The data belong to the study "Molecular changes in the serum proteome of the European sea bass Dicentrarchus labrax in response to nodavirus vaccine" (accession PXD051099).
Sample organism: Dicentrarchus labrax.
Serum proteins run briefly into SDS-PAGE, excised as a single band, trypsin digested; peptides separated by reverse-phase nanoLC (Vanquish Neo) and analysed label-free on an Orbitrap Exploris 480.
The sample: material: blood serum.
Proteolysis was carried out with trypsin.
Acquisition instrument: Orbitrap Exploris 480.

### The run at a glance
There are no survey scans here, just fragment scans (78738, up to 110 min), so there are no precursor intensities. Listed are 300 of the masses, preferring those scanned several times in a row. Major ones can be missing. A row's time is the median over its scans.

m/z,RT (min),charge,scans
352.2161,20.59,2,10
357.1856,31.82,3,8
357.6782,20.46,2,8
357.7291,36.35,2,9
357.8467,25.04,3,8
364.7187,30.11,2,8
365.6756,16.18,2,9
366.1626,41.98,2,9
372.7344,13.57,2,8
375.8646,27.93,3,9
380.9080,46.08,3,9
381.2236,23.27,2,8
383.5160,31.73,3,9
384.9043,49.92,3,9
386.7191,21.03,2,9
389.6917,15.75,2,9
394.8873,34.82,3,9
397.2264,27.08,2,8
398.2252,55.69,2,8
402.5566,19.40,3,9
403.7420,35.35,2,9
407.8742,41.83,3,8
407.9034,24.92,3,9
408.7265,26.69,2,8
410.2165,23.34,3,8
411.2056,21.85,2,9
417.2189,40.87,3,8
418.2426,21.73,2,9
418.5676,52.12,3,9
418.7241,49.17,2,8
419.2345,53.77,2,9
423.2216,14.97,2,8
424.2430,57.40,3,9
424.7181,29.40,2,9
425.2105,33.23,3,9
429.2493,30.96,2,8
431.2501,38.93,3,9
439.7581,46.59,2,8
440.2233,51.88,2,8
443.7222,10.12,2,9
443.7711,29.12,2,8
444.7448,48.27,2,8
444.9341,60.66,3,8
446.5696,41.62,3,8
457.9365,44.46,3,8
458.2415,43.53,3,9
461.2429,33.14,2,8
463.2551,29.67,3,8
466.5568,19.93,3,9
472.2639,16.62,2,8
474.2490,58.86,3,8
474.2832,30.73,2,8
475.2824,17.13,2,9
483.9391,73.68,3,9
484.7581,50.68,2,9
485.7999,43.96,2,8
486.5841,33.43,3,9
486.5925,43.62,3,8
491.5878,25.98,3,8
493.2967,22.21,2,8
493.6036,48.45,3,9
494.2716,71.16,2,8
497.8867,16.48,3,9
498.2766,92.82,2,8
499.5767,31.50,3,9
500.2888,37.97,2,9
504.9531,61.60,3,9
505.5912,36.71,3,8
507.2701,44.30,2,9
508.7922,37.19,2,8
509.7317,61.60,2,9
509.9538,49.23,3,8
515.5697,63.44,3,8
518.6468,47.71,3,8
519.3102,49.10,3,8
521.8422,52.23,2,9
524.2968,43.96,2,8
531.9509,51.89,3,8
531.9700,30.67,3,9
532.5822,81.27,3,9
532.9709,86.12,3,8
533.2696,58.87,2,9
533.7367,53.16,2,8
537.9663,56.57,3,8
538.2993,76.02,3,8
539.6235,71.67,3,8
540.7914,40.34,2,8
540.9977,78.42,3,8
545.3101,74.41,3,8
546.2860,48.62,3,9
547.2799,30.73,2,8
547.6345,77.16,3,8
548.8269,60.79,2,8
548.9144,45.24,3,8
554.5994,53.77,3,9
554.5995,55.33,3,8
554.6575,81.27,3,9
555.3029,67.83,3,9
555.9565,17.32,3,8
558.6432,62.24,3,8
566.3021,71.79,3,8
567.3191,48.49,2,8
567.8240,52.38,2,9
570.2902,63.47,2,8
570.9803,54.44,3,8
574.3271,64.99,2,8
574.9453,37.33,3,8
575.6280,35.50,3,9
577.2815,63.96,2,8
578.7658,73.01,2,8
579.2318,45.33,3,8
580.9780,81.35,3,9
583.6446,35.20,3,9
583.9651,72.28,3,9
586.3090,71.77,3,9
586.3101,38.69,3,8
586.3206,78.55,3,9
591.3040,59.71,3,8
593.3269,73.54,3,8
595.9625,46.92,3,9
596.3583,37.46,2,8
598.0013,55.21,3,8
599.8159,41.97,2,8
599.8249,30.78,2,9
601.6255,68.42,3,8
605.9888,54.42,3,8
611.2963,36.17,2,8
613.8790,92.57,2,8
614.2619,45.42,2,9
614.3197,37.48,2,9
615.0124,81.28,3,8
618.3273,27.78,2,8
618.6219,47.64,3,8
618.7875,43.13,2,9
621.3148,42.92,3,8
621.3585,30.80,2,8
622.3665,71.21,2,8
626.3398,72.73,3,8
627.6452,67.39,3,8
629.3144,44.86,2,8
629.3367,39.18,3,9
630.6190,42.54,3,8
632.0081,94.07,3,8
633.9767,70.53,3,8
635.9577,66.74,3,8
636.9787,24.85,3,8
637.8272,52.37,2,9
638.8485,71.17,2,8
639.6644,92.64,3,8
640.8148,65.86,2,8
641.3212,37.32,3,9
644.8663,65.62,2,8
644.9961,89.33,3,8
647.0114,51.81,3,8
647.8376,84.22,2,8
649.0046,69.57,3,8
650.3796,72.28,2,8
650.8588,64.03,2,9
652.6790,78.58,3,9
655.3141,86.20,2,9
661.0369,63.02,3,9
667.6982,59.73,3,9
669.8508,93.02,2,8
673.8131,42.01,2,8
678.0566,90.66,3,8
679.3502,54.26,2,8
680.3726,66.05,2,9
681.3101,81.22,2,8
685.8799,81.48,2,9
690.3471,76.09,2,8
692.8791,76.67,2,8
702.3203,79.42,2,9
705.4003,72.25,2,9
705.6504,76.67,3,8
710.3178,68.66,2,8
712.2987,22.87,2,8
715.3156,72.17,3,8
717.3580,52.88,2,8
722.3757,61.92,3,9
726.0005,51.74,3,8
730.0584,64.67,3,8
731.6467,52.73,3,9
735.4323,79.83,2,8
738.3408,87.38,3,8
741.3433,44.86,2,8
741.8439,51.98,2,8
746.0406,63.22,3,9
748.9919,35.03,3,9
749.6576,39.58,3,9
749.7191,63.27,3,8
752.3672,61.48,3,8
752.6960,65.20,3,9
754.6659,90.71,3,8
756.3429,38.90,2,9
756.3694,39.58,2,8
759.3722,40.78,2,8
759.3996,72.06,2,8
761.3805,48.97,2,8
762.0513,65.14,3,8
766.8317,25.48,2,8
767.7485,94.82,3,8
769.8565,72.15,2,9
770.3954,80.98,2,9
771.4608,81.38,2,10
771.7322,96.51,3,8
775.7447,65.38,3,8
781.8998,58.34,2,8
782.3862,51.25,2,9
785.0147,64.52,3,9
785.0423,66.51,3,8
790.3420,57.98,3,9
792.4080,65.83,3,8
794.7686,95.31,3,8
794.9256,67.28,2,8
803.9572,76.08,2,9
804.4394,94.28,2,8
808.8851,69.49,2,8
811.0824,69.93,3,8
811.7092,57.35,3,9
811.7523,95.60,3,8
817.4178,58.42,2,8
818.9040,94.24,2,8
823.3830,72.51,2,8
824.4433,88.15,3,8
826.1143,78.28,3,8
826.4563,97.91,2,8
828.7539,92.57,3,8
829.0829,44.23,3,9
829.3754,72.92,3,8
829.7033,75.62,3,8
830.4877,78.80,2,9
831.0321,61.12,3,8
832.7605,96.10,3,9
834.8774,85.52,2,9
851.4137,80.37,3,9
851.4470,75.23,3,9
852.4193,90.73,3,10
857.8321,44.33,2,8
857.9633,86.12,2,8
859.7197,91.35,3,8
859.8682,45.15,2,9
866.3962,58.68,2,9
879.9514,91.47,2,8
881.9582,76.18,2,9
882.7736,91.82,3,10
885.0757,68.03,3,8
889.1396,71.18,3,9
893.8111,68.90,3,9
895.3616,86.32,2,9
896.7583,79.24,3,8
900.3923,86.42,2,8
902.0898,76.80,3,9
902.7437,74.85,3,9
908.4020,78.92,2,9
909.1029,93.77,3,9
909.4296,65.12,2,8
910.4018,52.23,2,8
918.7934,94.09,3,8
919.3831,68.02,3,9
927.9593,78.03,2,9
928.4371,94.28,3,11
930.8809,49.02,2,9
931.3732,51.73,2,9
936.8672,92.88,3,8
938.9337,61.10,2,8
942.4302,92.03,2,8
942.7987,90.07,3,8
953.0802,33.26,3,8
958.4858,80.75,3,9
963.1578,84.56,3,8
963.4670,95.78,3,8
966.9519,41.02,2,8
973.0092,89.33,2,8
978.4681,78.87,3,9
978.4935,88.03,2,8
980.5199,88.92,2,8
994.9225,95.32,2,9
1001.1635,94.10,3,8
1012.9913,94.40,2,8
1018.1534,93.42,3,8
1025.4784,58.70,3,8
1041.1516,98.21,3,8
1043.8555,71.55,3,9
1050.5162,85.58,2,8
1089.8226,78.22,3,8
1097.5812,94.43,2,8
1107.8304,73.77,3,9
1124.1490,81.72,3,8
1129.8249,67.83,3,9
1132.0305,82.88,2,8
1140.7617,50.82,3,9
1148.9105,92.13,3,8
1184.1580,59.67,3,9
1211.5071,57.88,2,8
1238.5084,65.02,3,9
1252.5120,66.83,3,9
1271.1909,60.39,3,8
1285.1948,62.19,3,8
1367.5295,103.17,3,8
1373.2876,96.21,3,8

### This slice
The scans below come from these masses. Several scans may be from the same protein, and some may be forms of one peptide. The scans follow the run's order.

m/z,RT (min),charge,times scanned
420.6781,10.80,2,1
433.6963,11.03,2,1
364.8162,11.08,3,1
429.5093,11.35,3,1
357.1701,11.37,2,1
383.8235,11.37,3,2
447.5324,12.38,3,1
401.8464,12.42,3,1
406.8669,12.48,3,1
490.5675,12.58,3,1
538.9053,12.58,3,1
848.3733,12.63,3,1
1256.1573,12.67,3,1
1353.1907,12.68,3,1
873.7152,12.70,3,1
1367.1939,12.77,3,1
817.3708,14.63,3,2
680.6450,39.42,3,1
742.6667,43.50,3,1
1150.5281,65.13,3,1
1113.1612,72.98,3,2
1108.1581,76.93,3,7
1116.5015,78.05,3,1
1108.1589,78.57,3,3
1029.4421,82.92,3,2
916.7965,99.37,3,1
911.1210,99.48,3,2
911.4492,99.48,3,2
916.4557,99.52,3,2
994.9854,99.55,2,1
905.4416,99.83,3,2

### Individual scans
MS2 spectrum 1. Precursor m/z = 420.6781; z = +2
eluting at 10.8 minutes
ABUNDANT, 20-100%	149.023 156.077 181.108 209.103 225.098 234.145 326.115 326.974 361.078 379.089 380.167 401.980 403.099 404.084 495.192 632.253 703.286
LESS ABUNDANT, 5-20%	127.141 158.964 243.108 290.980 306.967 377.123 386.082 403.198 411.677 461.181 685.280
Explained peaks: y1 = 156.077 | y2 = 243.108 | y3 = 380.167 | y4 = 495.192 | y5 = 632.253 | y6 = 703.286 | b2 = 209.103 | b4 = 461.181 | b6 = 685.280 | y2-H2O = 225.098 | a2 = 181.108 | precursor-H2O++ = 411.677
Peptide candidates:
1) HAHDHSH (confidence 99%)

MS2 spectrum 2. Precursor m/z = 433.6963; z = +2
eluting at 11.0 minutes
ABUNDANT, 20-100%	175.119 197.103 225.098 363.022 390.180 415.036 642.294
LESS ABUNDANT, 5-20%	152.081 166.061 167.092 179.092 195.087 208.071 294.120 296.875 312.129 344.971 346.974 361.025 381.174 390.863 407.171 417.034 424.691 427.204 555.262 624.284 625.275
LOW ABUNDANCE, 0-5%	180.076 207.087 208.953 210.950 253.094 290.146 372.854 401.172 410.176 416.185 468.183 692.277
Explained peaks: y1 = 175.119 | y2 = 290.146 | y3 = 427.204 | y4 = 555.262 | y5 = 642.294 | y6++ = 390.180 | b2 = 225.098 | b3 = 312.129 | b6 = 692.277 | y3-NH3 = 410.176 | y5-H2O = 624.284 | y6-H2O++ = 381.174 | b2-H2O = 207.087 | b3-H2O = 294.120 | a2 = 197.103 | precursor-H2O++ = 424.691 | internal HN[Deamidated] = 253.094 | internal SQHN[Deamidated] = 468.183
Peptide candidates:
1) SHSQHN[Deamidated]R (confidence 99%)

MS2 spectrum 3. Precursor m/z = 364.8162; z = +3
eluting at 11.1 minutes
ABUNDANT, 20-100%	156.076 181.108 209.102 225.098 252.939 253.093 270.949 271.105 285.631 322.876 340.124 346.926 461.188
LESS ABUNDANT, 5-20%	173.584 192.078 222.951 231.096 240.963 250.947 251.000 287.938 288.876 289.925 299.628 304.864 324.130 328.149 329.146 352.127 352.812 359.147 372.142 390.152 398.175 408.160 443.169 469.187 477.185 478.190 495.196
Compared with scan 1, the neutral mass is about 252.09 Da heavier. The peaks in common include scan 1's b2, b4 and y1. Shifted by that mass: that scan's y2 to 495.196 (y4 here).
Explained peaks: y1 = 156.076 | y2 = 271.105 | y3 = 408.160 | y4 = 495.196 | y8++ = 478.190 | b2 = 209.102 | b3++ = 173.584 | b4 = 461.188 | b4++ = 231.096 | b5++ = 299.628 | b8++ = 469.187 | y2-H2O = 253.093 | y3-H2O = 390.152 | y4-H2O = 477.185 | b3-H2O = 328.149 | a2 = 181.108 | precursor-NH3+++ = 359.147 | internal HS = 225.098 | internal AHD = 324.130 | internal DHS = 340.124
Peptide candidates:
1) HAHDHSHDH (confidence 99%)

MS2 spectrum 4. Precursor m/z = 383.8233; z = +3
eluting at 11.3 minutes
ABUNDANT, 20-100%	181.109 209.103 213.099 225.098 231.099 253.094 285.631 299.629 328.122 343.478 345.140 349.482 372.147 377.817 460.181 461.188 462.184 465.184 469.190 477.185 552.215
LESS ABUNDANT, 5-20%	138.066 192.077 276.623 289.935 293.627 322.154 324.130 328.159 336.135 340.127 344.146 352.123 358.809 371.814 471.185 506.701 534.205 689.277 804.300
Relative to scan 3, this peptide measures about 57.02 Da heavier. Shared peaks include scan 3's b2, b4, b4++, b5++ and b8++. Moved by the same mass, divided by the ion's charge: scan 3's y1 to 213.099 (y2 here), y2 to 328.122 (y3 here), y3 to 465.184 (y4 here), y4 to 552.215 (y5 here), y8++ to 506.701 (y9++ here).
Explained peaks: y2 = 213.099 | y3 = 328.122 | y4 = 465.184 | y5 = 552.215 | y6 = 689.277 | y6++ = 345.140 | y7 = 804.300 | y8++ = 471.185 | y9++ = 506.701 | b2 = 209.103 | b4 = 461.188 | b4++ = 231.099 | b5++ = 299.629 | b8++ = 469.190 | y5-H2O = 534.205 | y6-H2O++ = 336.135 | y8-H2O++ = 462.184 | b8-H2O++ = 460.181 | a2 = 181.109 | precursor-H2O+++ = 377.817 | internal HS = 225.098 | internal HD = 253.094 | internal AHD = 324.130 | internal DHS = 340.127 | internal HDHS = 477.185
Peptide candidates:
1) HAHDHSHDHG (confidence 99%)

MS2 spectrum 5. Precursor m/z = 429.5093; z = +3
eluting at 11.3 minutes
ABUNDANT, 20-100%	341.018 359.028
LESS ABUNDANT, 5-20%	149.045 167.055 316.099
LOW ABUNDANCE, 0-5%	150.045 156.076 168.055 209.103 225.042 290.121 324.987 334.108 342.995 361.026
Explained peaks: y1 = 156.076 | b2 = 209.103
Peptide candidates:
1) HAHDHSHDHGH (confidence 35%)
2) something unlisted (confidence 65%)

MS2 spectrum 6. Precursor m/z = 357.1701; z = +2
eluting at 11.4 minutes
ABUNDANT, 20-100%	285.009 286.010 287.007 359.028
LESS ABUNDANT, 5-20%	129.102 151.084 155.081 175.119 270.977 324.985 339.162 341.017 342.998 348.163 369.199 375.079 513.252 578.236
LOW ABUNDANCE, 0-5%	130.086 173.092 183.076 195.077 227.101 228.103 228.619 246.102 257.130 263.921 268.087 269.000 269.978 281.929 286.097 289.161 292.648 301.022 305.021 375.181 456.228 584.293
Explained peaks: y1 = 175.119 | y3 = 369.199 | y4 = 456.228 | y4++ = 228.619 | y5 = 513.252 | y5++ = 257.130 | y6 = 584.293 | y6++ = 292.648 | b2-H2O = 183.076 | a2 = 173.092 | precursor-H2O++ = 348.163
Peptide candidates:
1) EAGSGHR (confidence 85%)
2) something unlisted (confidence 15%)

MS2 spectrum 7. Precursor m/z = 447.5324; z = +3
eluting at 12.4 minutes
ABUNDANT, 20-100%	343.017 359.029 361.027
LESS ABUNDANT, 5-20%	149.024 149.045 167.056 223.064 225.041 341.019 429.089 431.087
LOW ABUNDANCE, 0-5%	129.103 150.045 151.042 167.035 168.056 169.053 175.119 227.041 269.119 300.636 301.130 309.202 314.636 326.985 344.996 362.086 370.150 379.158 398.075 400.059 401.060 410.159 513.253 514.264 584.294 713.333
Relative to scan 6, this peptide measures about 627.25 Da heavier. The peaks in common include that scan's y1, y5 and y6.
Explained peaks: y1 = 175.119 | y5 = 513.253 | y6 = 584.294 | y7 = 713.333 | b5++ = 314.636 | b6++ = 379.158 | b6-H2O++ = 370.150
Peptide candidates:
1) HTHDHEAGSGHR (confidence 80%)
2) something unlisted (confidence 20%)

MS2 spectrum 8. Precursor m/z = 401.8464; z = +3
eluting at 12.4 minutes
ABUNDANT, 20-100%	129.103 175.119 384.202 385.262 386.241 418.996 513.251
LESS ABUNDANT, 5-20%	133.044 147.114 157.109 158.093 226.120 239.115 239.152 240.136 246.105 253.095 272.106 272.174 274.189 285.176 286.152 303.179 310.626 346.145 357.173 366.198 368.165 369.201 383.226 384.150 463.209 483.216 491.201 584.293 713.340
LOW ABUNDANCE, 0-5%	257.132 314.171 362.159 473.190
Compared with scan 6, the neutral mass is about 490.19 Da heavier. The peaks in common include that scan's y1, y3, y5, y5++ and y6.
Explained peaks: y1 = 175.119 | y3 = 369.201 | y5 = 513.251 | y5++ = 257.132 | y6 = 584.293 | y7 = 713.340 | y7++ = 357.173 | y9++ = 483.216 | y10+++ = 368.165 | b2 = 239.115 | b4 = 491.201 | b4++ = 246.105 | b5++ = 310.626 | b6++ = 346.145 | y1-H2O = 157.109 | y1-NH3 = 158.093 | b4-H2O = 473.190 | a4 = 463.209 | internal HD = 253.095
Peptide candidates:
1) THDHEAGSGHR (confidence 99%)

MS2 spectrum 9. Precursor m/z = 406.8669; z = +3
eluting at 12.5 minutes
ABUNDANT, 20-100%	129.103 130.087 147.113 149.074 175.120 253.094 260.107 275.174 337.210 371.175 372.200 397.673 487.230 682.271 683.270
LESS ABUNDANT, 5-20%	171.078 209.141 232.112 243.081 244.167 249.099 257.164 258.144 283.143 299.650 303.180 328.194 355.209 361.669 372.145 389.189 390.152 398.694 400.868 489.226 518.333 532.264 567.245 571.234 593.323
Explained peaks: y1 = 147.113 | y3 = 355.209 | y5 = 593.323 | b2 = 253.094 | b3 = 390.152 | b4 = 489.226 | y1-H2O = 129.103 | y1-NH3 = 130.087 | y9-H2O++ = 532.264 | b3-H2O = 372.145 | precursor-H2O+++ = 400.868
Peptide candidates:
1) HDHVHTHHAK (confidence 99%)

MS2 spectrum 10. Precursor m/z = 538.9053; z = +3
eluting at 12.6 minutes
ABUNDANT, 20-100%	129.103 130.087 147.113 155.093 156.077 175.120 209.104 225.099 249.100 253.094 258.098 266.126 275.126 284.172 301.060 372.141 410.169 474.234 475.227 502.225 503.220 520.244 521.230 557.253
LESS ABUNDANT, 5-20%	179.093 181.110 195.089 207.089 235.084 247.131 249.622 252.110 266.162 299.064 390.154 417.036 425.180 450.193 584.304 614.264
Explained peaks: y1 = 175.120 | b2 = 275.126 | a2 = 247.131
Peptide candidates:
1) HHHTHDHEAGSGHR (confidence 25%)
2) something unlisted (confidence 75%)

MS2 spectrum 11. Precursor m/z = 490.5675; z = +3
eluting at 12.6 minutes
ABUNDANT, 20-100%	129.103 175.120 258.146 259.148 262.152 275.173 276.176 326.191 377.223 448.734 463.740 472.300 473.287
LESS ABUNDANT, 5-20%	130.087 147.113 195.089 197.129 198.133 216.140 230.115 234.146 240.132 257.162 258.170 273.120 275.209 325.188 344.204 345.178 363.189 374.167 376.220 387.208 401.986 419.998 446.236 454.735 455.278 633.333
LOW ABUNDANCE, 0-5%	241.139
Explained peaks: y1 = 147.113 | b2 = 195.089 | y1-H2O = 129.103 | y1-NH3 = 130.087
Peptide candidates:
1) GHGHDHVHTHHAK (confidence 50%)
2) something unlisted (confidence 50%)

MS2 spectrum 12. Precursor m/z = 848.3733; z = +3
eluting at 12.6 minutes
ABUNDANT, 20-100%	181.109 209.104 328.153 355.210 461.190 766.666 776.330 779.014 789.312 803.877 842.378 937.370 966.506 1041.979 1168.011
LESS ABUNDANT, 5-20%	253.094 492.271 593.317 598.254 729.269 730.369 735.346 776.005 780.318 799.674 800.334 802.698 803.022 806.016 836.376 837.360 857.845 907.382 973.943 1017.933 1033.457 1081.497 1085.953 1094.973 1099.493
Relative to scan 4, the neutral mass is about 1393.65 Da heavier. Shared peaks include that scan's b2 and b4. Moved by the same mass, divided by the ion's charge: that scan's y6++ to 1041.979 (y18++ here), y8++ to 1168.011 (y20++ here).
Explained peaks: y3 = 355.210 | y4 = 492.271 | y5 = 593.317 | y6 = 730.369 | y8 = 966.506 | y13++ = 735.346 | y14++ = 803.877 | y18++ = 1041.979 | y19++ = 1099.493 | y20++ = 1168.011 | y20+++ = 779.014 | b2 = 209.104 | b4 = 461.190 | b5 = 598.254 | b8 = 937.370 | b14++ = 789.312 | b15++ = 857.845 | b16++ = 907.382 | b19++ = 1094.973 | y18-NH3++ = 1033.457 | b3-H2O = 328.153 | b14-H2O++ = 780.318 | b19-H2O++ = 1085.953 | a2 = 181.109 | precursor-H2O+++ = 842.378 | internal HD = 253.094
Peptide candidates:
1) HAHDHSHDHGHGHDHVHTHHAK (confidence 99%)

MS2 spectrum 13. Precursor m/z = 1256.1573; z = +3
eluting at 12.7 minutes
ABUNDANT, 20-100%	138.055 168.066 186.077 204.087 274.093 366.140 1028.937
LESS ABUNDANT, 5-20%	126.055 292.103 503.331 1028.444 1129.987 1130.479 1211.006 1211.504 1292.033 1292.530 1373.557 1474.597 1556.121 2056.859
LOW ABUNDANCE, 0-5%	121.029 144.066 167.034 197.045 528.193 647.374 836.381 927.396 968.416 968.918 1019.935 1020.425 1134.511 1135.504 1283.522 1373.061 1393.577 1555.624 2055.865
Explained peaks: y6 = 836.381 | y9 = 1134.511 | y12 = 1393.577 | HexNAc fragment = 138.055 | HexNAc fragment = 144.066 | HexNAc-2H2O = 168.066 | HexNAc-H2O = 186.077 | HexNAc = 204.087 | NeuAc-H2O = 274.093 | NeuAc = 292.103 | HexHexNAc = 366.140 | Hex2HexNAc = 528.193 | Y1++ = 1028.444 | Y2++ = 1129.987 | Y3++ = 1211.006 | Y4++ = 1292.033 | Y5++ = 1373.061 | Y1 = 2055.865 | Y1++ 13C = 1028.937 | Y2++ 13C = 1130.479 | Y3++ 13C = 1211.504 | Y4++ 13C = 1292.530 | Y5++ 13C = 1373.557 | Y1 13C = 2056.859
Peptide candidates:
1) AHN[Glycan:HexNAc4Hex5NeuAc1]HSGDSPNHHHDYK (confidence 90%)

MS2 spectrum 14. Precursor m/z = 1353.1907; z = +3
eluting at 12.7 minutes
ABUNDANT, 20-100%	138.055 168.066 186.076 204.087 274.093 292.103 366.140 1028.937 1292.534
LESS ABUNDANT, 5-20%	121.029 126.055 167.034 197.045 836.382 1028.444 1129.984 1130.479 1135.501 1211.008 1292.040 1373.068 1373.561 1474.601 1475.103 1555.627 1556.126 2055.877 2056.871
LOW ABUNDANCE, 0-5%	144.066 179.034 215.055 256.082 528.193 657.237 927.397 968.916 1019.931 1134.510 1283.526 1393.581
Explained peaks: y6 = 836.382 | y9 = 1134.510 | y12 = 1393.581 | HexNAc fragment = 138.055 | HexNAc fragment = 144.066 | HexNAc-2H2O = 168.066 | HexNAc-H2O = 186.076 | HexNAc = 204.087 | NeuAc-H2O = 274.093 | NeuAc = 292.103 | HexHexNAc = 366.140 | Hex2HexNAc = 528.193 | HexHexNAcNeuAc = 657.237 | Y1++ = 1028.444 | Y2++ = 1129.984 | Y3++ = 1211.008 | Y4++ = 1292.040 | Y5++ = 1373.068 | Y1 = 2055.877 | Y1++ 13C = 1028.937 | Y2++ 13C = 1130.479 | Y4++ 13C = 1292.534 | Y5++ 13C = 1373.561 | Y1 13C = 2056.871
Peptide candidates:
1) AHN[Glycan:HexNAc4Hex5NeuAc2]HSGDSPNHHHDYK (confidence 90%)

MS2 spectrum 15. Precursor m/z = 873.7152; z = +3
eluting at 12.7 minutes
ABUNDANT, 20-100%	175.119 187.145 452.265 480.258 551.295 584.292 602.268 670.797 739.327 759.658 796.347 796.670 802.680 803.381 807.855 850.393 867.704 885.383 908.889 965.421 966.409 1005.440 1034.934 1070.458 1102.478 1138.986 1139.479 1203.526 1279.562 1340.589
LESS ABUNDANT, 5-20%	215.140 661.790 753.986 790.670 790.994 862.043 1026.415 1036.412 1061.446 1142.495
Explained peaks: y1 = 175.119 | y6 = 584.292 | y8 = 850.393 | y9 = 965.421 | y10 = 1102.478 | y11 = 1203.526 | y11++ = 602.268 | y12 = 1340.589 | y12++ = 670.797 | y13++ = 739.327 | y14++ = 807.855 | y16++ = 908.889 | y17++ = 966.409 | y18++ = 1034.934 | y19++ = 1070.458 | y20++ = 1138.986 | y20+++ = 759.658 | b2 = 215.140 | b4 = 480.258 | b5 = 551.295 | b7 = 803.381 | b9 = 1005.440 | b10 = 1142.495 | b11 = 1279.562 | b15++ = 885.383 | y12-H2O++ = 661.790 | y18-NH3++ = 1026.415 | y19-H2O++ = 1061.446 | a2 = 187.145 | a4 = 452.265 | y20++ 13C = 1139.479
Peptide candidates:
1) TLQHAHDSDHHHTHDHEAGSGHR (confidence 99%)

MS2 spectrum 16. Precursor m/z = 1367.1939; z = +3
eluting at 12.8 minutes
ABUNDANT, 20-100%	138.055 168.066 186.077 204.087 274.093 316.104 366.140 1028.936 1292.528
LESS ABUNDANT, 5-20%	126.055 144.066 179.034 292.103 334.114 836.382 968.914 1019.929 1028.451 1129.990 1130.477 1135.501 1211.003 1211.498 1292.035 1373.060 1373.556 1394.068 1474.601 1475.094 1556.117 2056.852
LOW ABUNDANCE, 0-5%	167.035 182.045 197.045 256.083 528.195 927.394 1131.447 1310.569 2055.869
Explained peaks: none made
Peptide candidates: none found

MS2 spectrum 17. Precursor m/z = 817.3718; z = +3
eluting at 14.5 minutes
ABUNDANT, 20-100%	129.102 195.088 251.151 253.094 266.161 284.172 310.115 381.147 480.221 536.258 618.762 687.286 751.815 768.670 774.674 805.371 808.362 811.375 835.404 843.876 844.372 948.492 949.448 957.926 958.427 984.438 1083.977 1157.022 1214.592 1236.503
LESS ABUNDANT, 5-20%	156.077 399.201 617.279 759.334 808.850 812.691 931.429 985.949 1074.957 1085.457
Explained peaks: y2 = 284.172 | y3 = 399.201 | y4 = 536.258 | y7 = 835.404 | y8 = 948.492 | y10 = 1214.592 | y16++ = 985.949 | y20++ = 1157.022 | b2 = 195.088 | b3 = 310.115 | b4 = 381.147 | b5 = 480.221 | b6 = 617.279 | b9 = 984.438 | b11 = 1236.503 | b11++ = 618.762 | b12++ = 687.286 | b13++ = 751.815 | b14++ = 808.362 | b15++ = 843.876 | b17++ = 957.926 | b19++ = 1083.977 | y1-H2O = 129.102 | y2-H2O = 266.161 | b19-H2O++ = 1074.957 | precursor-H2O+++ = 811.375 | internal HD = 253.094 | b15++ 13C = 844.372 | b17++ 13C = 958.427
Peptide candidates:
1) HGDAVHTHEHDHEIALDHDHK (confidence 99%)

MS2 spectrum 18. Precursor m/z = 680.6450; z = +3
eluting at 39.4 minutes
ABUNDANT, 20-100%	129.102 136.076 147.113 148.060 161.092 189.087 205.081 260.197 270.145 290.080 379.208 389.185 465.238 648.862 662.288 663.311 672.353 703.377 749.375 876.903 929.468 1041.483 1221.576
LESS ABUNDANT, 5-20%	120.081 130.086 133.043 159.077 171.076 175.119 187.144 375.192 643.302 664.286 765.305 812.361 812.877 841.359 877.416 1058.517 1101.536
Explained peaks: y1 = 147.113 | y6 = 703.377 | y8 = 929.468 | y8++ = 465.238 | y9 = 1058.517 | y10 = 1221.576 | b2 = 189.087 | y1-H2O = 129.102 | y1-NH3 = 130.086 | y9-NH3 = 1041.483 | b2-H2O = 171.076 | b3-H2O = 270.145 | a2 = 161.092 | C(cam) immonium = 133.043 | Y immonium = 136.076
Peptide candidates:
1) TSVEC[Carbamidomethyl]EIYEPEAAEREK (confidence 99%)

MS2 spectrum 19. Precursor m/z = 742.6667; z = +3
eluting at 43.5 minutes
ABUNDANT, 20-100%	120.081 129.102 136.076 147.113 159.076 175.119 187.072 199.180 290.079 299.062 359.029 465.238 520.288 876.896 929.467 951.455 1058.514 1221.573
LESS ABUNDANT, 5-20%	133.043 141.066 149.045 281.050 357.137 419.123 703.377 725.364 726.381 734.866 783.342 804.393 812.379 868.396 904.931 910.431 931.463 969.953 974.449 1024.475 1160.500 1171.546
Compared with scan 18, this peptide measures about 186.07 Da heavier. Recurring here: that scan's y1, y6, y8, y8++, y9 and y10.
Explained peaks: y1 = 147.113 | y6 = 703.377 | y8 = 929.467 | y8++ = 465.238 | y9 = 1058.514 | y10 = 1221.573 | y13++ = 812.379 | y14++ = 876.896 | y16++ = 969.953 | b2 = 187.072 | y1-H2O = 129.102 | b4-H2O = 357.137 | a2 = 159.076 | internal EC[Carbamidomethyl] = 290.079 | internal EC[Carbamidomethyl]E = 419.123 | C(cam) immonium = 133.043 | Y immonium = 136.076
Peptide candidates:
1) ADTSVEC[Carbamidomethyl]EIYEPEAAEREK (confidence 99%)

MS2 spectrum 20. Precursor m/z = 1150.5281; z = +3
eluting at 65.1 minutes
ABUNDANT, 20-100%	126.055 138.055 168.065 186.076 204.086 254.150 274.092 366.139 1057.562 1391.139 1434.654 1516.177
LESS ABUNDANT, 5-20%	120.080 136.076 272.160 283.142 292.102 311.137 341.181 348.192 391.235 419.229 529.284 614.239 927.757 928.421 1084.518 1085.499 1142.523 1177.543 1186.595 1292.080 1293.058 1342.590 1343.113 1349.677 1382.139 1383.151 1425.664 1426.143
Explained peaks: y9 = 1057.562 | y9++ = 529.284 | y10 = 1186.595 | y11 = 1349.677 | y18++ = 1084.518 | y20++ = 1177.543 | y22++ = 1292.080 | y23++ = 1342.590 | y24++ = 1391.139 | y25++ = 1434.654 | y26++ = 1516.177 | b3 = 272.160 | b4 = 419.229 | y24-H2O++ = 1382.139 | y25-NH3++ = 1426.143 | b3-H2O = 254.150 | a4 = 391.235 | internal FY-CO = 283.142 | internal FY = 311.137 | internal SLF = 348.192 | internal PTNDAD = 614.239 | F immonium = 120.080 | Y immonium = 136.076
Peptide candidates:
1) ASLFYSPTNDADTSVEC[Carbamidomethyl]EIYEPEAAEREKK (confidence 90%)

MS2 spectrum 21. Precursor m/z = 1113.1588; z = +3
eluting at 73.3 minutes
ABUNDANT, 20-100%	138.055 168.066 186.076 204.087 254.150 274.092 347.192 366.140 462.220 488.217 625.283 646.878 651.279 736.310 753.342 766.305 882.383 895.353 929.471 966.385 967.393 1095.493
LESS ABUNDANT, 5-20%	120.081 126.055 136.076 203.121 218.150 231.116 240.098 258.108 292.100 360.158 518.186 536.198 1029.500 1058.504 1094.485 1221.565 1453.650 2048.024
Explained peaks: y8 = 929.471 | y9 = 1058.504 | y10 = 1221.565 | b3-H2O = 254.150 | b10-H2O = 1094.485 | F immonium = 120.081 | Y immonium = 136.076
Peptide candidates:
1) ASLFYSP[Oxidation]TNDADTSVEC[Carbamidomethyl]EIYEPEAAEREK (confidence 30%)
2) something unlisted (confidence 70%)

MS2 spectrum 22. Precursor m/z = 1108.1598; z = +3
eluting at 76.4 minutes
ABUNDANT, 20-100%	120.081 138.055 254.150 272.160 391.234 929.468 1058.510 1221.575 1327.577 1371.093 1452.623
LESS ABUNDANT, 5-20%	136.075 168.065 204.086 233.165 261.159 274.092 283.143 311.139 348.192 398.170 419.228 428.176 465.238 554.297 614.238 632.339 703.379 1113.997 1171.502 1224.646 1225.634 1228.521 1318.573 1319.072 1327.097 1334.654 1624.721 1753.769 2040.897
Explained peaks: none made
Peptide candidates: no reliable match

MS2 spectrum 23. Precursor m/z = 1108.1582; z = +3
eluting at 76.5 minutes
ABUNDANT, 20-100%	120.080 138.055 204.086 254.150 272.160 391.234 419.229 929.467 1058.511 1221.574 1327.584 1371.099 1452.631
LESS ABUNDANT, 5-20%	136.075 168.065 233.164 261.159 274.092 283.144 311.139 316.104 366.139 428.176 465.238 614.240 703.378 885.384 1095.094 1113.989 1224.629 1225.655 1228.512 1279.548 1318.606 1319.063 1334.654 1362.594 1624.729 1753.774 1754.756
Explained peaks: none made
Peptide candidates: unidentified

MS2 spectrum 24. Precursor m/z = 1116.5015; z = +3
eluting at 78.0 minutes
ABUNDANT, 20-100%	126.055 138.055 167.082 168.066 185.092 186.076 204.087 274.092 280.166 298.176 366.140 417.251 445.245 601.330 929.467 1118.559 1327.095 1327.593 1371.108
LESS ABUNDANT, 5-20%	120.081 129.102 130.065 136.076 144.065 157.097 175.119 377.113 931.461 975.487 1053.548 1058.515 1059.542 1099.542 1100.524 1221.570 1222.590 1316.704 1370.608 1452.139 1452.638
Explained peaks: y8 = 929.467 | y9 = 1058.515 | y10 = 1221.570 | y23++ = 1327.095 | y24++ = 1370.608 | y25++ = 1452.139 | b2 = 185.092 | b3 = 298.176 | b4 = 445.245 | y1-H2O = 129.102 | b2-H2O = 167.082 | b3-H2O = 280.166 | a2 = 157.097 | a4 = 417.251 | F immonium = 120.081 | Y immonium = 136.076 | y23++ 13C = 1327.593 | y24++ 13C = 1371.108 | y25++ 13C = 1452.638
Peptide candidates:
1) [Delta:H(2)C(2)]-ASLFYSPTNDADTSVEC[Carbamidomethyl]EIYEPEAAEREK (confidence 40%)
2) something unlisted (confidence 60%)

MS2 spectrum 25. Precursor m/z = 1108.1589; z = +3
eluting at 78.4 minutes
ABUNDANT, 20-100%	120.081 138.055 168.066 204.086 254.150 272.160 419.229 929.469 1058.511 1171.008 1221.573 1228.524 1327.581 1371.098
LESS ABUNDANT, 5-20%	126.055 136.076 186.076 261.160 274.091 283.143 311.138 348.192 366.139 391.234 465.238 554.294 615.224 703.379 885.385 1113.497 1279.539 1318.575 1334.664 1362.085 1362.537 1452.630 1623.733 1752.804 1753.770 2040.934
Compared with scan 20, this peptide measures about 127.11 Da lighter. Recurring here: that scan's b3 and b4. Shifted by that mass, divided by the ion's charge: that scan's y22++ to 1228.524 (y21++ here), y24++ to 1327.581 (y23++ here), y25++ to 1371.098 (y24++ here), y26++ to 1452.630 (y25++ here).
Explained peaks: y6 = 703.379 | y8 = 929.469 | y8++ = 465.238 | y9 = 1058.511 | y10 = 1221.573 | y11 = 1334.664 | y13 = 1623.733 | y19++ = 1113.497 | y20++ = 1171.008 | y21++ = 1228.524 | y23++ = 1327.581 | y24++ = 1371.098 | y25++ = 1452.630 | b3 = 272.160 | b4 = 419.229 | y23-H2O++ = 1318.575 | y24-H2O++ = 1362.085 | b3-H2O = 254.150 | a4 = 391.234 | internal LF = 261.160 | internal FY-CO = 283.143 | internal FY = 311.138 | internal SLF = 348.192 | internal PTN[Deamidated]DAD = 615.224 | F immonium = 120.081 | Y immonium = 136.076
Peptide candidates:
1) ASLFYSPTN[Deamidated]DADTSVEC[Carbamidomethyl]EIYEPEAAEREK (confidence 98%)

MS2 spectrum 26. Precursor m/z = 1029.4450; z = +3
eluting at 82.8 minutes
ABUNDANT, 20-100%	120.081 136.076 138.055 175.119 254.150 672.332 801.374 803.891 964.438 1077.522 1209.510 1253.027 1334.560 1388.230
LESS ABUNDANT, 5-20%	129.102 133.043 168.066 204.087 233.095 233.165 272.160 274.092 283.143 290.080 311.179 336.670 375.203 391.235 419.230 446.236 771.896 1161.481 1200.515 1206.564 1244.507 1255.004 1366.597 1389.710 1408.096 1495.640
Relative to scan 20, the neutral mass is about 363.25 Da lighter. Recurring here: scan 20's b3 and b4. Shifted by that mass, divided by the ion's charge: that scan's y24++ to 1209.510 (y21++ here), y25++ to 1253.027 (y22++ here), y26++ to 1334.560 (y23++ here).
Explained peaks: y1 = 175.119 | y3 = 375.203 | y4 = 446.236 | y6 = 672.332 | y6++ = 336.670 | y7 = 801.374 | y8 = 964.438 | y9 = 1077.522 | y10 = 1206.564 | y11 = 1366.597 | y12 = 1495.640 | y21++ = 1209.510 | y22++ = 1253.027 | y23++ = 1334.560 | y24++ = 1408.096 | b3 = 272.160 | b4 = 419.230 | y22-NH3++ = 1244.507 | b3-H2O = 254.150 | a4 = 391.235 | internal EC[Carbamidomethyl] = 290.080 | F immonium = 120.081 | C(cam) immonium = 133.043 | Y immonium = 136.076
Peptide candidates:
1) ASLFYSPTNDADTSVEC[Carbamidomethyl]EIYEPEAAER plus a sodium ion in place of a proton (+21.982 Da), site not determined (confidence 90%)

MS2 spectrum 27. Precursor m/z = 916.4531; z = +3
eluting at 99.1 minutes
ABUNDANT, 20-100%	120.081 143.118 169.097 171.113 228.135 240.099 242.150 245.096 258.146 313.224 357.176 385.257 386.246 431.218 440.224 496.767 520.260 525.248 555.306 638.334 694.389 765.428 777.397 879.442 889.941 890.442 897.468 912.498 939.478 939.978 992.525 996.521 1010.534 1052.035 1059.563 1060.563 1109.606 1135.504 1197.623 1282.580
Explained peaks: y3 = 258.146 | y7 = 777.397 | y10 = 1135.504 | y11 = 1282.580 | b5 = 525.248 | b6 = 638.334 | b10 = 1010.534 | b11 = 1109.606 | b9-H2O = 879.442 | b10-H2O = 992.525 | internal VEQ = 357.176 | internal PM[Oxidation]FK = 520.260 | F immonium = 120.081
Peptide candidates:
1) C[Carbamidomethyl]PPAVIGTTLVEQVFNEDPM[Oxidation]FKPAA (confidence 90%)

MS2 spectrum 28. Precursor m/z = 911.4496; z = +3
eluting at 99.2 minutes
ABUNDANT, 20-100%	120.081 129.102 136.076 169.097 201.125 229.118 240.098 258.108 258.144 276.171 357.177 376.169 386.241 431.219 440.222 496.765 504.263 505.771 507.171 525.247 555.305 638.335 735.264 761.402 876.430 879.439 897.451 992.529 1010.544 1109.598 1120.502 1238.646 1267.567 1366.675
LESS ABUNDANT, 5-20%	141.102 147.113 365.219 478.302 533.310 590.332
Compared with scan 27, this peptide measures about 15.01 Da lighter. The peaks in common include that scan's b5, b6, b10, b11 and y3. Shifted by that mass: scan 27's y10 to 1120.502, y11 to 1267.567.
Explained peaks: y3 = 258.144 | y4 = 386.241 | y5 = 533.310 | y7 = 761.402 | y8 = 876.430 | y10 = 1120.502 | y11 = 1267.567 | b5 = 525.247 | b6 = 638.335 | b9 = 897.451 | b10 = 1010.544 | b11 = 1109.598 | b12 = 1238.646 | b9-H2O = 879.439 | b10-H2O = 992.529 | precursor++ = 1366.675 | internal PA-CO = 141.102 | internal PA = 169.097 | internal VE-CO = 201.125 | internal VE = 229.118 | internal EQ-H2O = 240.098 | internal EQ = 258.108 | internal FK = 276.171 | internal VEQ = 357.177 | internal PPAV = 365.219 | internal PMF = 376.169 | internal PPAVI = 478.302 | internal PMFK = 504.263 | internal FN[Deamidated]ED = 507.171 | F immonium = 120.081
Peptide candidates:
1) C[Carbamidomethyl]PPAVIGTTLVEQVFN[Deamidated]EDPMFKPAA (confidence 95%)

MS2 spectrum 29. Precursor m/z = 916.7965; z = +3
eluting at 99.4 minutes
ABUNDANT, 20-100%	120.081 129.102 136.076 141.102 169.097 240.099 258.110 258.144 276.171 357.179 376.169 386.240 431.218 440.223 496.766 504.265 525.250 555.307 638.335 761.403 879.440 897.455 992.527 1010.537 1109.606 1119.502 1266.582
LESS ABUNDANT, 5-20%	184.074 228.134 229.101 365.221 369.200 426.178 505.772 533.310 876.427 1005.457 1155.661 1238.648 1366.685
Explained peaks: y3 = 258.144 | y4 = 386.240 | y5 = 533.310 | b4 = 426.178 | b5 = 525.250 | b6 = 638.335 | b9 = 897.455 | b10 = 1010.537 | b11 = 1109.606 | b12 = 1238.648 | b9-H2O = 879.440 | b10-H2O = 992.527 | internal PA-CO = 141.102 | internal PA = 169.097 | internal QV = 228.134 | internal EQ-H2O = 240.099 | internal EQ = 258.110 | internal FK = 276.171 | internal VEQ = 357.179 | internal PPAV = 365.221 | F immonium = 120.081
Peptide candidates:
1) C[Carbamidomethyl]PPAVIGTTLVEQVFNEDPM[Oxidation]FKPAA selected as M+1 (confidence 80%)
2) C[Carbamidomethyl]PPAVIGTTLVEQVFN[Deamidated]EDPM[Oxidation]FKPAA (confidence 5%)
3) something unlisted (confidence 15%)

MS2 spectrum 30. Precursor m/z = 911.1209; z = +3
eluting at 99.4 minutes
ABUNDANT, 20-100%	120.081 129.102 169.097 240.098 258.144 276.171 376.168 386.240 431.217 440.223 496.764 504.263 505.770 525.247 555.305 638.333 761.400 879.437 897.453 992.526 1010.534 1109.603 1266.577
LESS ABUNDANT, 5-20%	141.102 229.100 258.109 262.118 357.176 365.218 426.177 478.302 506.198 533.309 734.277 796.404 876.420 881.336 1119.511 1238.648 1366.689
Relative to scan 28, this peptide measures about 0.99 Da lighter. Shared peaks include scan 28's b10, b11, b12, y3, y4, y5, y7 and y8. Shifted by that mass: scan 28's y10 to 1119.511, y11 to 1266.577.
Explained peaks: y3 = 258.144 | y4 = 386.240 | y5 = 533.309 | y7 = 761.400 | y8 = 876.420 | y10 = 1119.511 | y11 = 1266.577 | b4 = 426.177 | b5 = 525.247 | b6 = 638.333 | b8 = 796.404 | b9 = 897.453 | b10 = 1010.534 | b11 = 1109.603 | b12 = 1238.648 | b13 = 1366.689 | b9-H2O = 879.437 | b10-H2O = 992.526 | internal PA-CO = 141.102 | internal PA = 169.097 | internal PM = 229.100 | internal EQ-H2O = 240.098 | internal EQ = 258.109 | internal FN = 262.118 | internal FK = 276.171 | internal VEQ = 357.176 | internal PPAV = 365.218 | internal PMF = 376.168 | internal PPAVI = 478.302 | internal PMFK = 504.263 | F immonium = 120.081
Peptide candidates:
1) C[Carbamidomethyl]PPAVIGTTLVEQVFNEDPMFKPAA (confidence 99%)

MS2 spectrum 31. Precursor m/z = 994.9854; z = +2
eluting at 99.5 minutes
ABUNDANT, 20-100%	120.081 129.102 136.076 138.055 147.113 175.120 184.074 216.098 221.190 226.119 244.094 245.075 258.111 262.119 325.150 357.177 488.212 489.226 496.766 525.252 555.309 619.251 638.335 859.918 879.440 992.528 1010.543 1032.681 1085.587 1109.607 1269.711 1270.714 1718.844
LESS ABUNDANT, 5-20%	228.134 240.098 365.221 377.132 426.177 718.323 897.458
Against scan 30, this peptide measures about 742.38 Da lighter. Recurring here: that scan's b4, b5, b6, b9, b10 and b11. Shifted by that mass: that scan's y10 to 377.132 (y3 here).
Explained peaks: y3 = 377.132 | b4 = 426.177 | b5 = 525.252 | b6 = 638.335 | b9 = 897.458 | b10 = 1010.543 | b11 = 1109.607 | y2-H2O = 245.075 | b9-H2O = 879.440 | b10-H2O = 992.528 | internal VEQ = 357.177 | internal PPAV = 365.221 | F immonium = 120.081
Peptide candidates:
1) C[Carbamidomethyl]PPAVIGTTLVEQVFNED (confidence 90%)

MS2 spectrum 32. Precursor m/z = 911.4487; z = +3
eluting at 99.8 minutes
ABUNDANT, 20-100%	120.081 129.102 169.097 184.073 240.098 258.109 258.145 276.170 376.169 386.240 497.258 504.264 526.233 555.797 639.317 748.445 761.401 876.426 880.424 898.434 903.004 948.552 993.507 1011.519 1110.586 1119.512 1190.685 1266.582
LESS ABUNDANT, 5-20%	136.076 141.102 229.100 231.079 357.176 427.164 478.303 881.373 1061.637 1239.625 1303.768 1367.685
Explained peaks: none made
Peptide candidates: no confident match

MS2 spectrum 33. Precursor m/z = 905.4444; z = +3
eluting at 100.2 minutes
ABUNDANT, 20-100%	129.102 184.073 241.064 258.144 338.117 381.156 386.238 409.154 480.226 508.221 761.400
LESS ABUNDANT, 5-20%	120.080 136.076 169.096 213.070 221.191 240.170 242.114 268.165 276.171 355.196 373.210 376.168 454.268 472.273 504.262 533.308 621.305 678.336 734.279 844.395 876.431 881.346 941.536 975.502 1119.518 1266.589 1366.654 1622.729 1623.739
Relative to scan 30, this peptide measures about 17.03 Da lighter. Shared peaks include scan 30's y3, y4, y5, y7, y8, y10 and y11. Moved by the same mass: scan 30's b4 to 409.154, b5 to 508.221, b6 to 621.305.
Explained peaks: y3 = 258.144 | y4 = 386.238 | y5 = 533.308 | y7 = 761.400 | y8 = 876.431 | y10 = 1119.518 | y11 = 1266.589 | y14 = 1622.729 | b2 = 241.064 | b3 = 338.117 | b4 = 409.154 | b5 = 508.221 | b6 = 621.305 | b7 = 678.336 | b10-H2O = 975.502 | a2 = 213.070 | a4 = 381.156 | a5 = 480.226 | internal PA = 169.096 | internal PAV = 268.165 | internal FK = 276.171 | internal IGTT = 373.210 | internal PMF = 376.168 | internal PMFK = 504.262 | F immonium = 120.080 | y14 13C = 1623.739
Peptide candidates:
1) C[Pyro-carbamidomethyl]PPAVIGTTLVEQVFNEDPMFKPAA (confidence 75%)
2) something unlisted (confidence 25%)

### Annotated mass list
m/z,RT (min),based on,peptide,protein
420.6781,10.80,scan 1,HAHDHSH,Cystatin fetuin-B-type domain-containing protein (A0A8P4G3X5)
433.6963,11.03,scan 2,SHSQHN[Deamidated]R,Cystatin fetuin-B-type domain-containing protein (A0A8P4G3X5)
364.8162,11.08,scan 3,HAHDHSHDH,Cystatin fetuin-B-type domain-containing protein (A0A8P4G3X5)
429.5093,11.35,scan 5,HAHDHSHDHGH (only a guess),"Cystatin fetuin-B-type domain-containing protein (A0A8P4G3X5), if the peptide is right"
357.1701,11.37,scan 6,EAGSGHR,Cystatin fetuin-B-type domain-containing protein (A0A8P4G3X5)
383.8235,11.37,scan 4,HAHDHSHDHG,Cystatin fetuin-B-type domain-containing protein (A0A8P4G3X5)
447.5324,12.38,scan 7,HTHDHEAGSGHR (uncertain),"Cystatin fetuin-B-type domain-containing protein (A0A8P4G3X5), if the peptide is right"
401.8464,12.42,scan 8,THDHEAGSGHR,Cystatin fetuin-B-type domain-containing protein (A0A8P4G3X5)
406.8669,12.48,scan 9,HDHVHTHHAK,Cystatin fetuin-B-type domain-containing protein (A0A8P4G3X5)
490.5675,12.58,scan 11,GHGHDHVHTHHAK (uncertain),"Cystatin fetuin-B-type domain-containing protein (A0A8P4G3X5), if the peptide is right"
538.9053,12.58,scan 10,HHHTHDHEAGSGHR (only a guess),"Cystatin fetuin-B-type domain-containing protein (A0A8P4G3X5), if the peptide is right"
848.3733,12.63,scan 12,HAHDHSHDHGHGHDHVHTHHAK,Cystatin fetuin-B-type domain-containing protein (A0A8P4G3X5)
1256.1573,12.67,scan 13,AHN[Glycan:HexNAc4Hex5NeuAc1]HSGDSPNHHHDYK,Cystatin fetuin-B-type domain-containing protein (A0A8P4G3X5)
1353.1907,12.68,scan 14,AHN[Glycan:HexNAc4Hex5NeuAc2]HSGDSPNHHHDYK,Cystatin fetuin-B-type domain-containing protein (A0A8P4G3X5)
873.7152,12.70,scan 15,TLQHAHDSDHHHTHDHEAGSGHR,Cystatin fetuin-B-type domain-containing protein (A0A8P4G3X5)
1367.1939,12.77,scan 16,unknown,-
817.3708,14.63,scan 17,HGDAVHTHEHDHEIALDHDHK,Cystatin fetuin-B-type domain-containing protein (A0A8P4G3X5)
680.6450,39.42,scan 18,TSVEC[Carbamidomethyl]EIYEPEAAEREK,Cystatin fetuin-B-type domain-containing protein (A0A8P4G3X5)
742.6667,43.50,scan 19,ADTSVEC[Carbamidomethyl]EIYEPEAAEREK,Cystatin fetuin-B-type domain-containing protein (A0A8P4G3X5)
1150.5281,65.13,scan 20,ASLFYSPTNDADTSVEC[Carbamidomethyl]EIYEPEAAEREKK,Cystatin fetuin-B-type domain-containing protein (A0A8P4G3X5)
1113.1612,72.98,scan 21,ASLFYSP[Oxidation]TNDADTSVEC[Carbamidomethyl]EIYEPEAAEREK (only a guess),"Cystatin fetuin-B-type domain-containing protein (A0A8P4G3X5), if the peptide is right"
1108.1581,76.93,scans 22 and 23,unknown,-
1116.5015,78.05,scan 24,[Delta:H(2)C(2)]-ASLFYSPTNDADTSVEC[Carbamidomethyl]EIYEPEAAEREK (only a guess),"Cystatin fetuin-B-type domain-containing protein (A0A8P4G3X5), if the peptide is right"
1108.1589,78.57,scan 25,ASLFYSPTN[Deamidated]DADTSVEC[Carbamidomethyl]EIYEPEAAEREK,Cystatin fetuin-B-type domain-containing protein (A0A8P4G3X5)
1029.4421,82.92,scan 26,"ASLFYSPTNDADTSVEC[Carbamidomethyl]EIYEPEAAER plus a sodium ion in place of a proton (+21.982 Da), site not determined",Cystatin fetuin-B-type domain-containing protein (A0A8P4G3X5)
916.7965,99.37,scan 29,C[Carbamidomethyl]PPAVIGTTLVEQVFNEDPM[Oxidation]FKPAA selected as M+1 (uncertain),Cystatin fetuin-B-type domain-containing protein (A0A8P4G3X5)
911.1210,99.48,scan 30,C[Carbamidomethyl]PPAVIGTTLVEQVFNEDPMFKPAA,Cystatin fetuin-B-type domain-containing protein (A0A8P4G3X5)
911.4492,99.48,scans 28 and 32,C[Carbamidomethyl]PPAVIGTTLVEQVFN[Deamidated]EDPMFKPAA,Cystatin fetuin-B-type domain-containing protein (A0A8P4G3X5)
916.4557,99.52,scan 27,C[Carbamidomethyl]PPAVIGTTLVEQVFNEDPM[Oxidation]FKPAA,Cystatin fetuin-B-type domain-containing protein (A0A8P4G3X5)
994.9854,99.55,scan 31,C[Carbamidomethyl]PPAVIGTTLVEQVFNED,Cystatin fetuin-B-type domain-containing protein (A0A8P4G3X5)
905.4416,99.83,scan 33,C[Pyro-carbamidomethyl]PPAVIGTTLVEQVFNEDPMFKPAA (uncertain),"Cystatin fetuin-B-type domain-containing protein (A0A8P4G3X5), if the peptide is right"

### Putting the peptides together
- Scans 1, 2, 3, 4, 6, 8, 9, 12, 13, 14, 15, 17, 18, 19, 20, 25, 26, 27, 28, 29, 30 and 31: 18 peptides of Cystatin fetuin-B-type domain-containing protein (A0A8P4G3X5). These scans cover residues 238-267, 310-398 and 484-508 of its 508 residues. Scans 5, 7, 10, 11, 21, 24 and 33 may belong here too.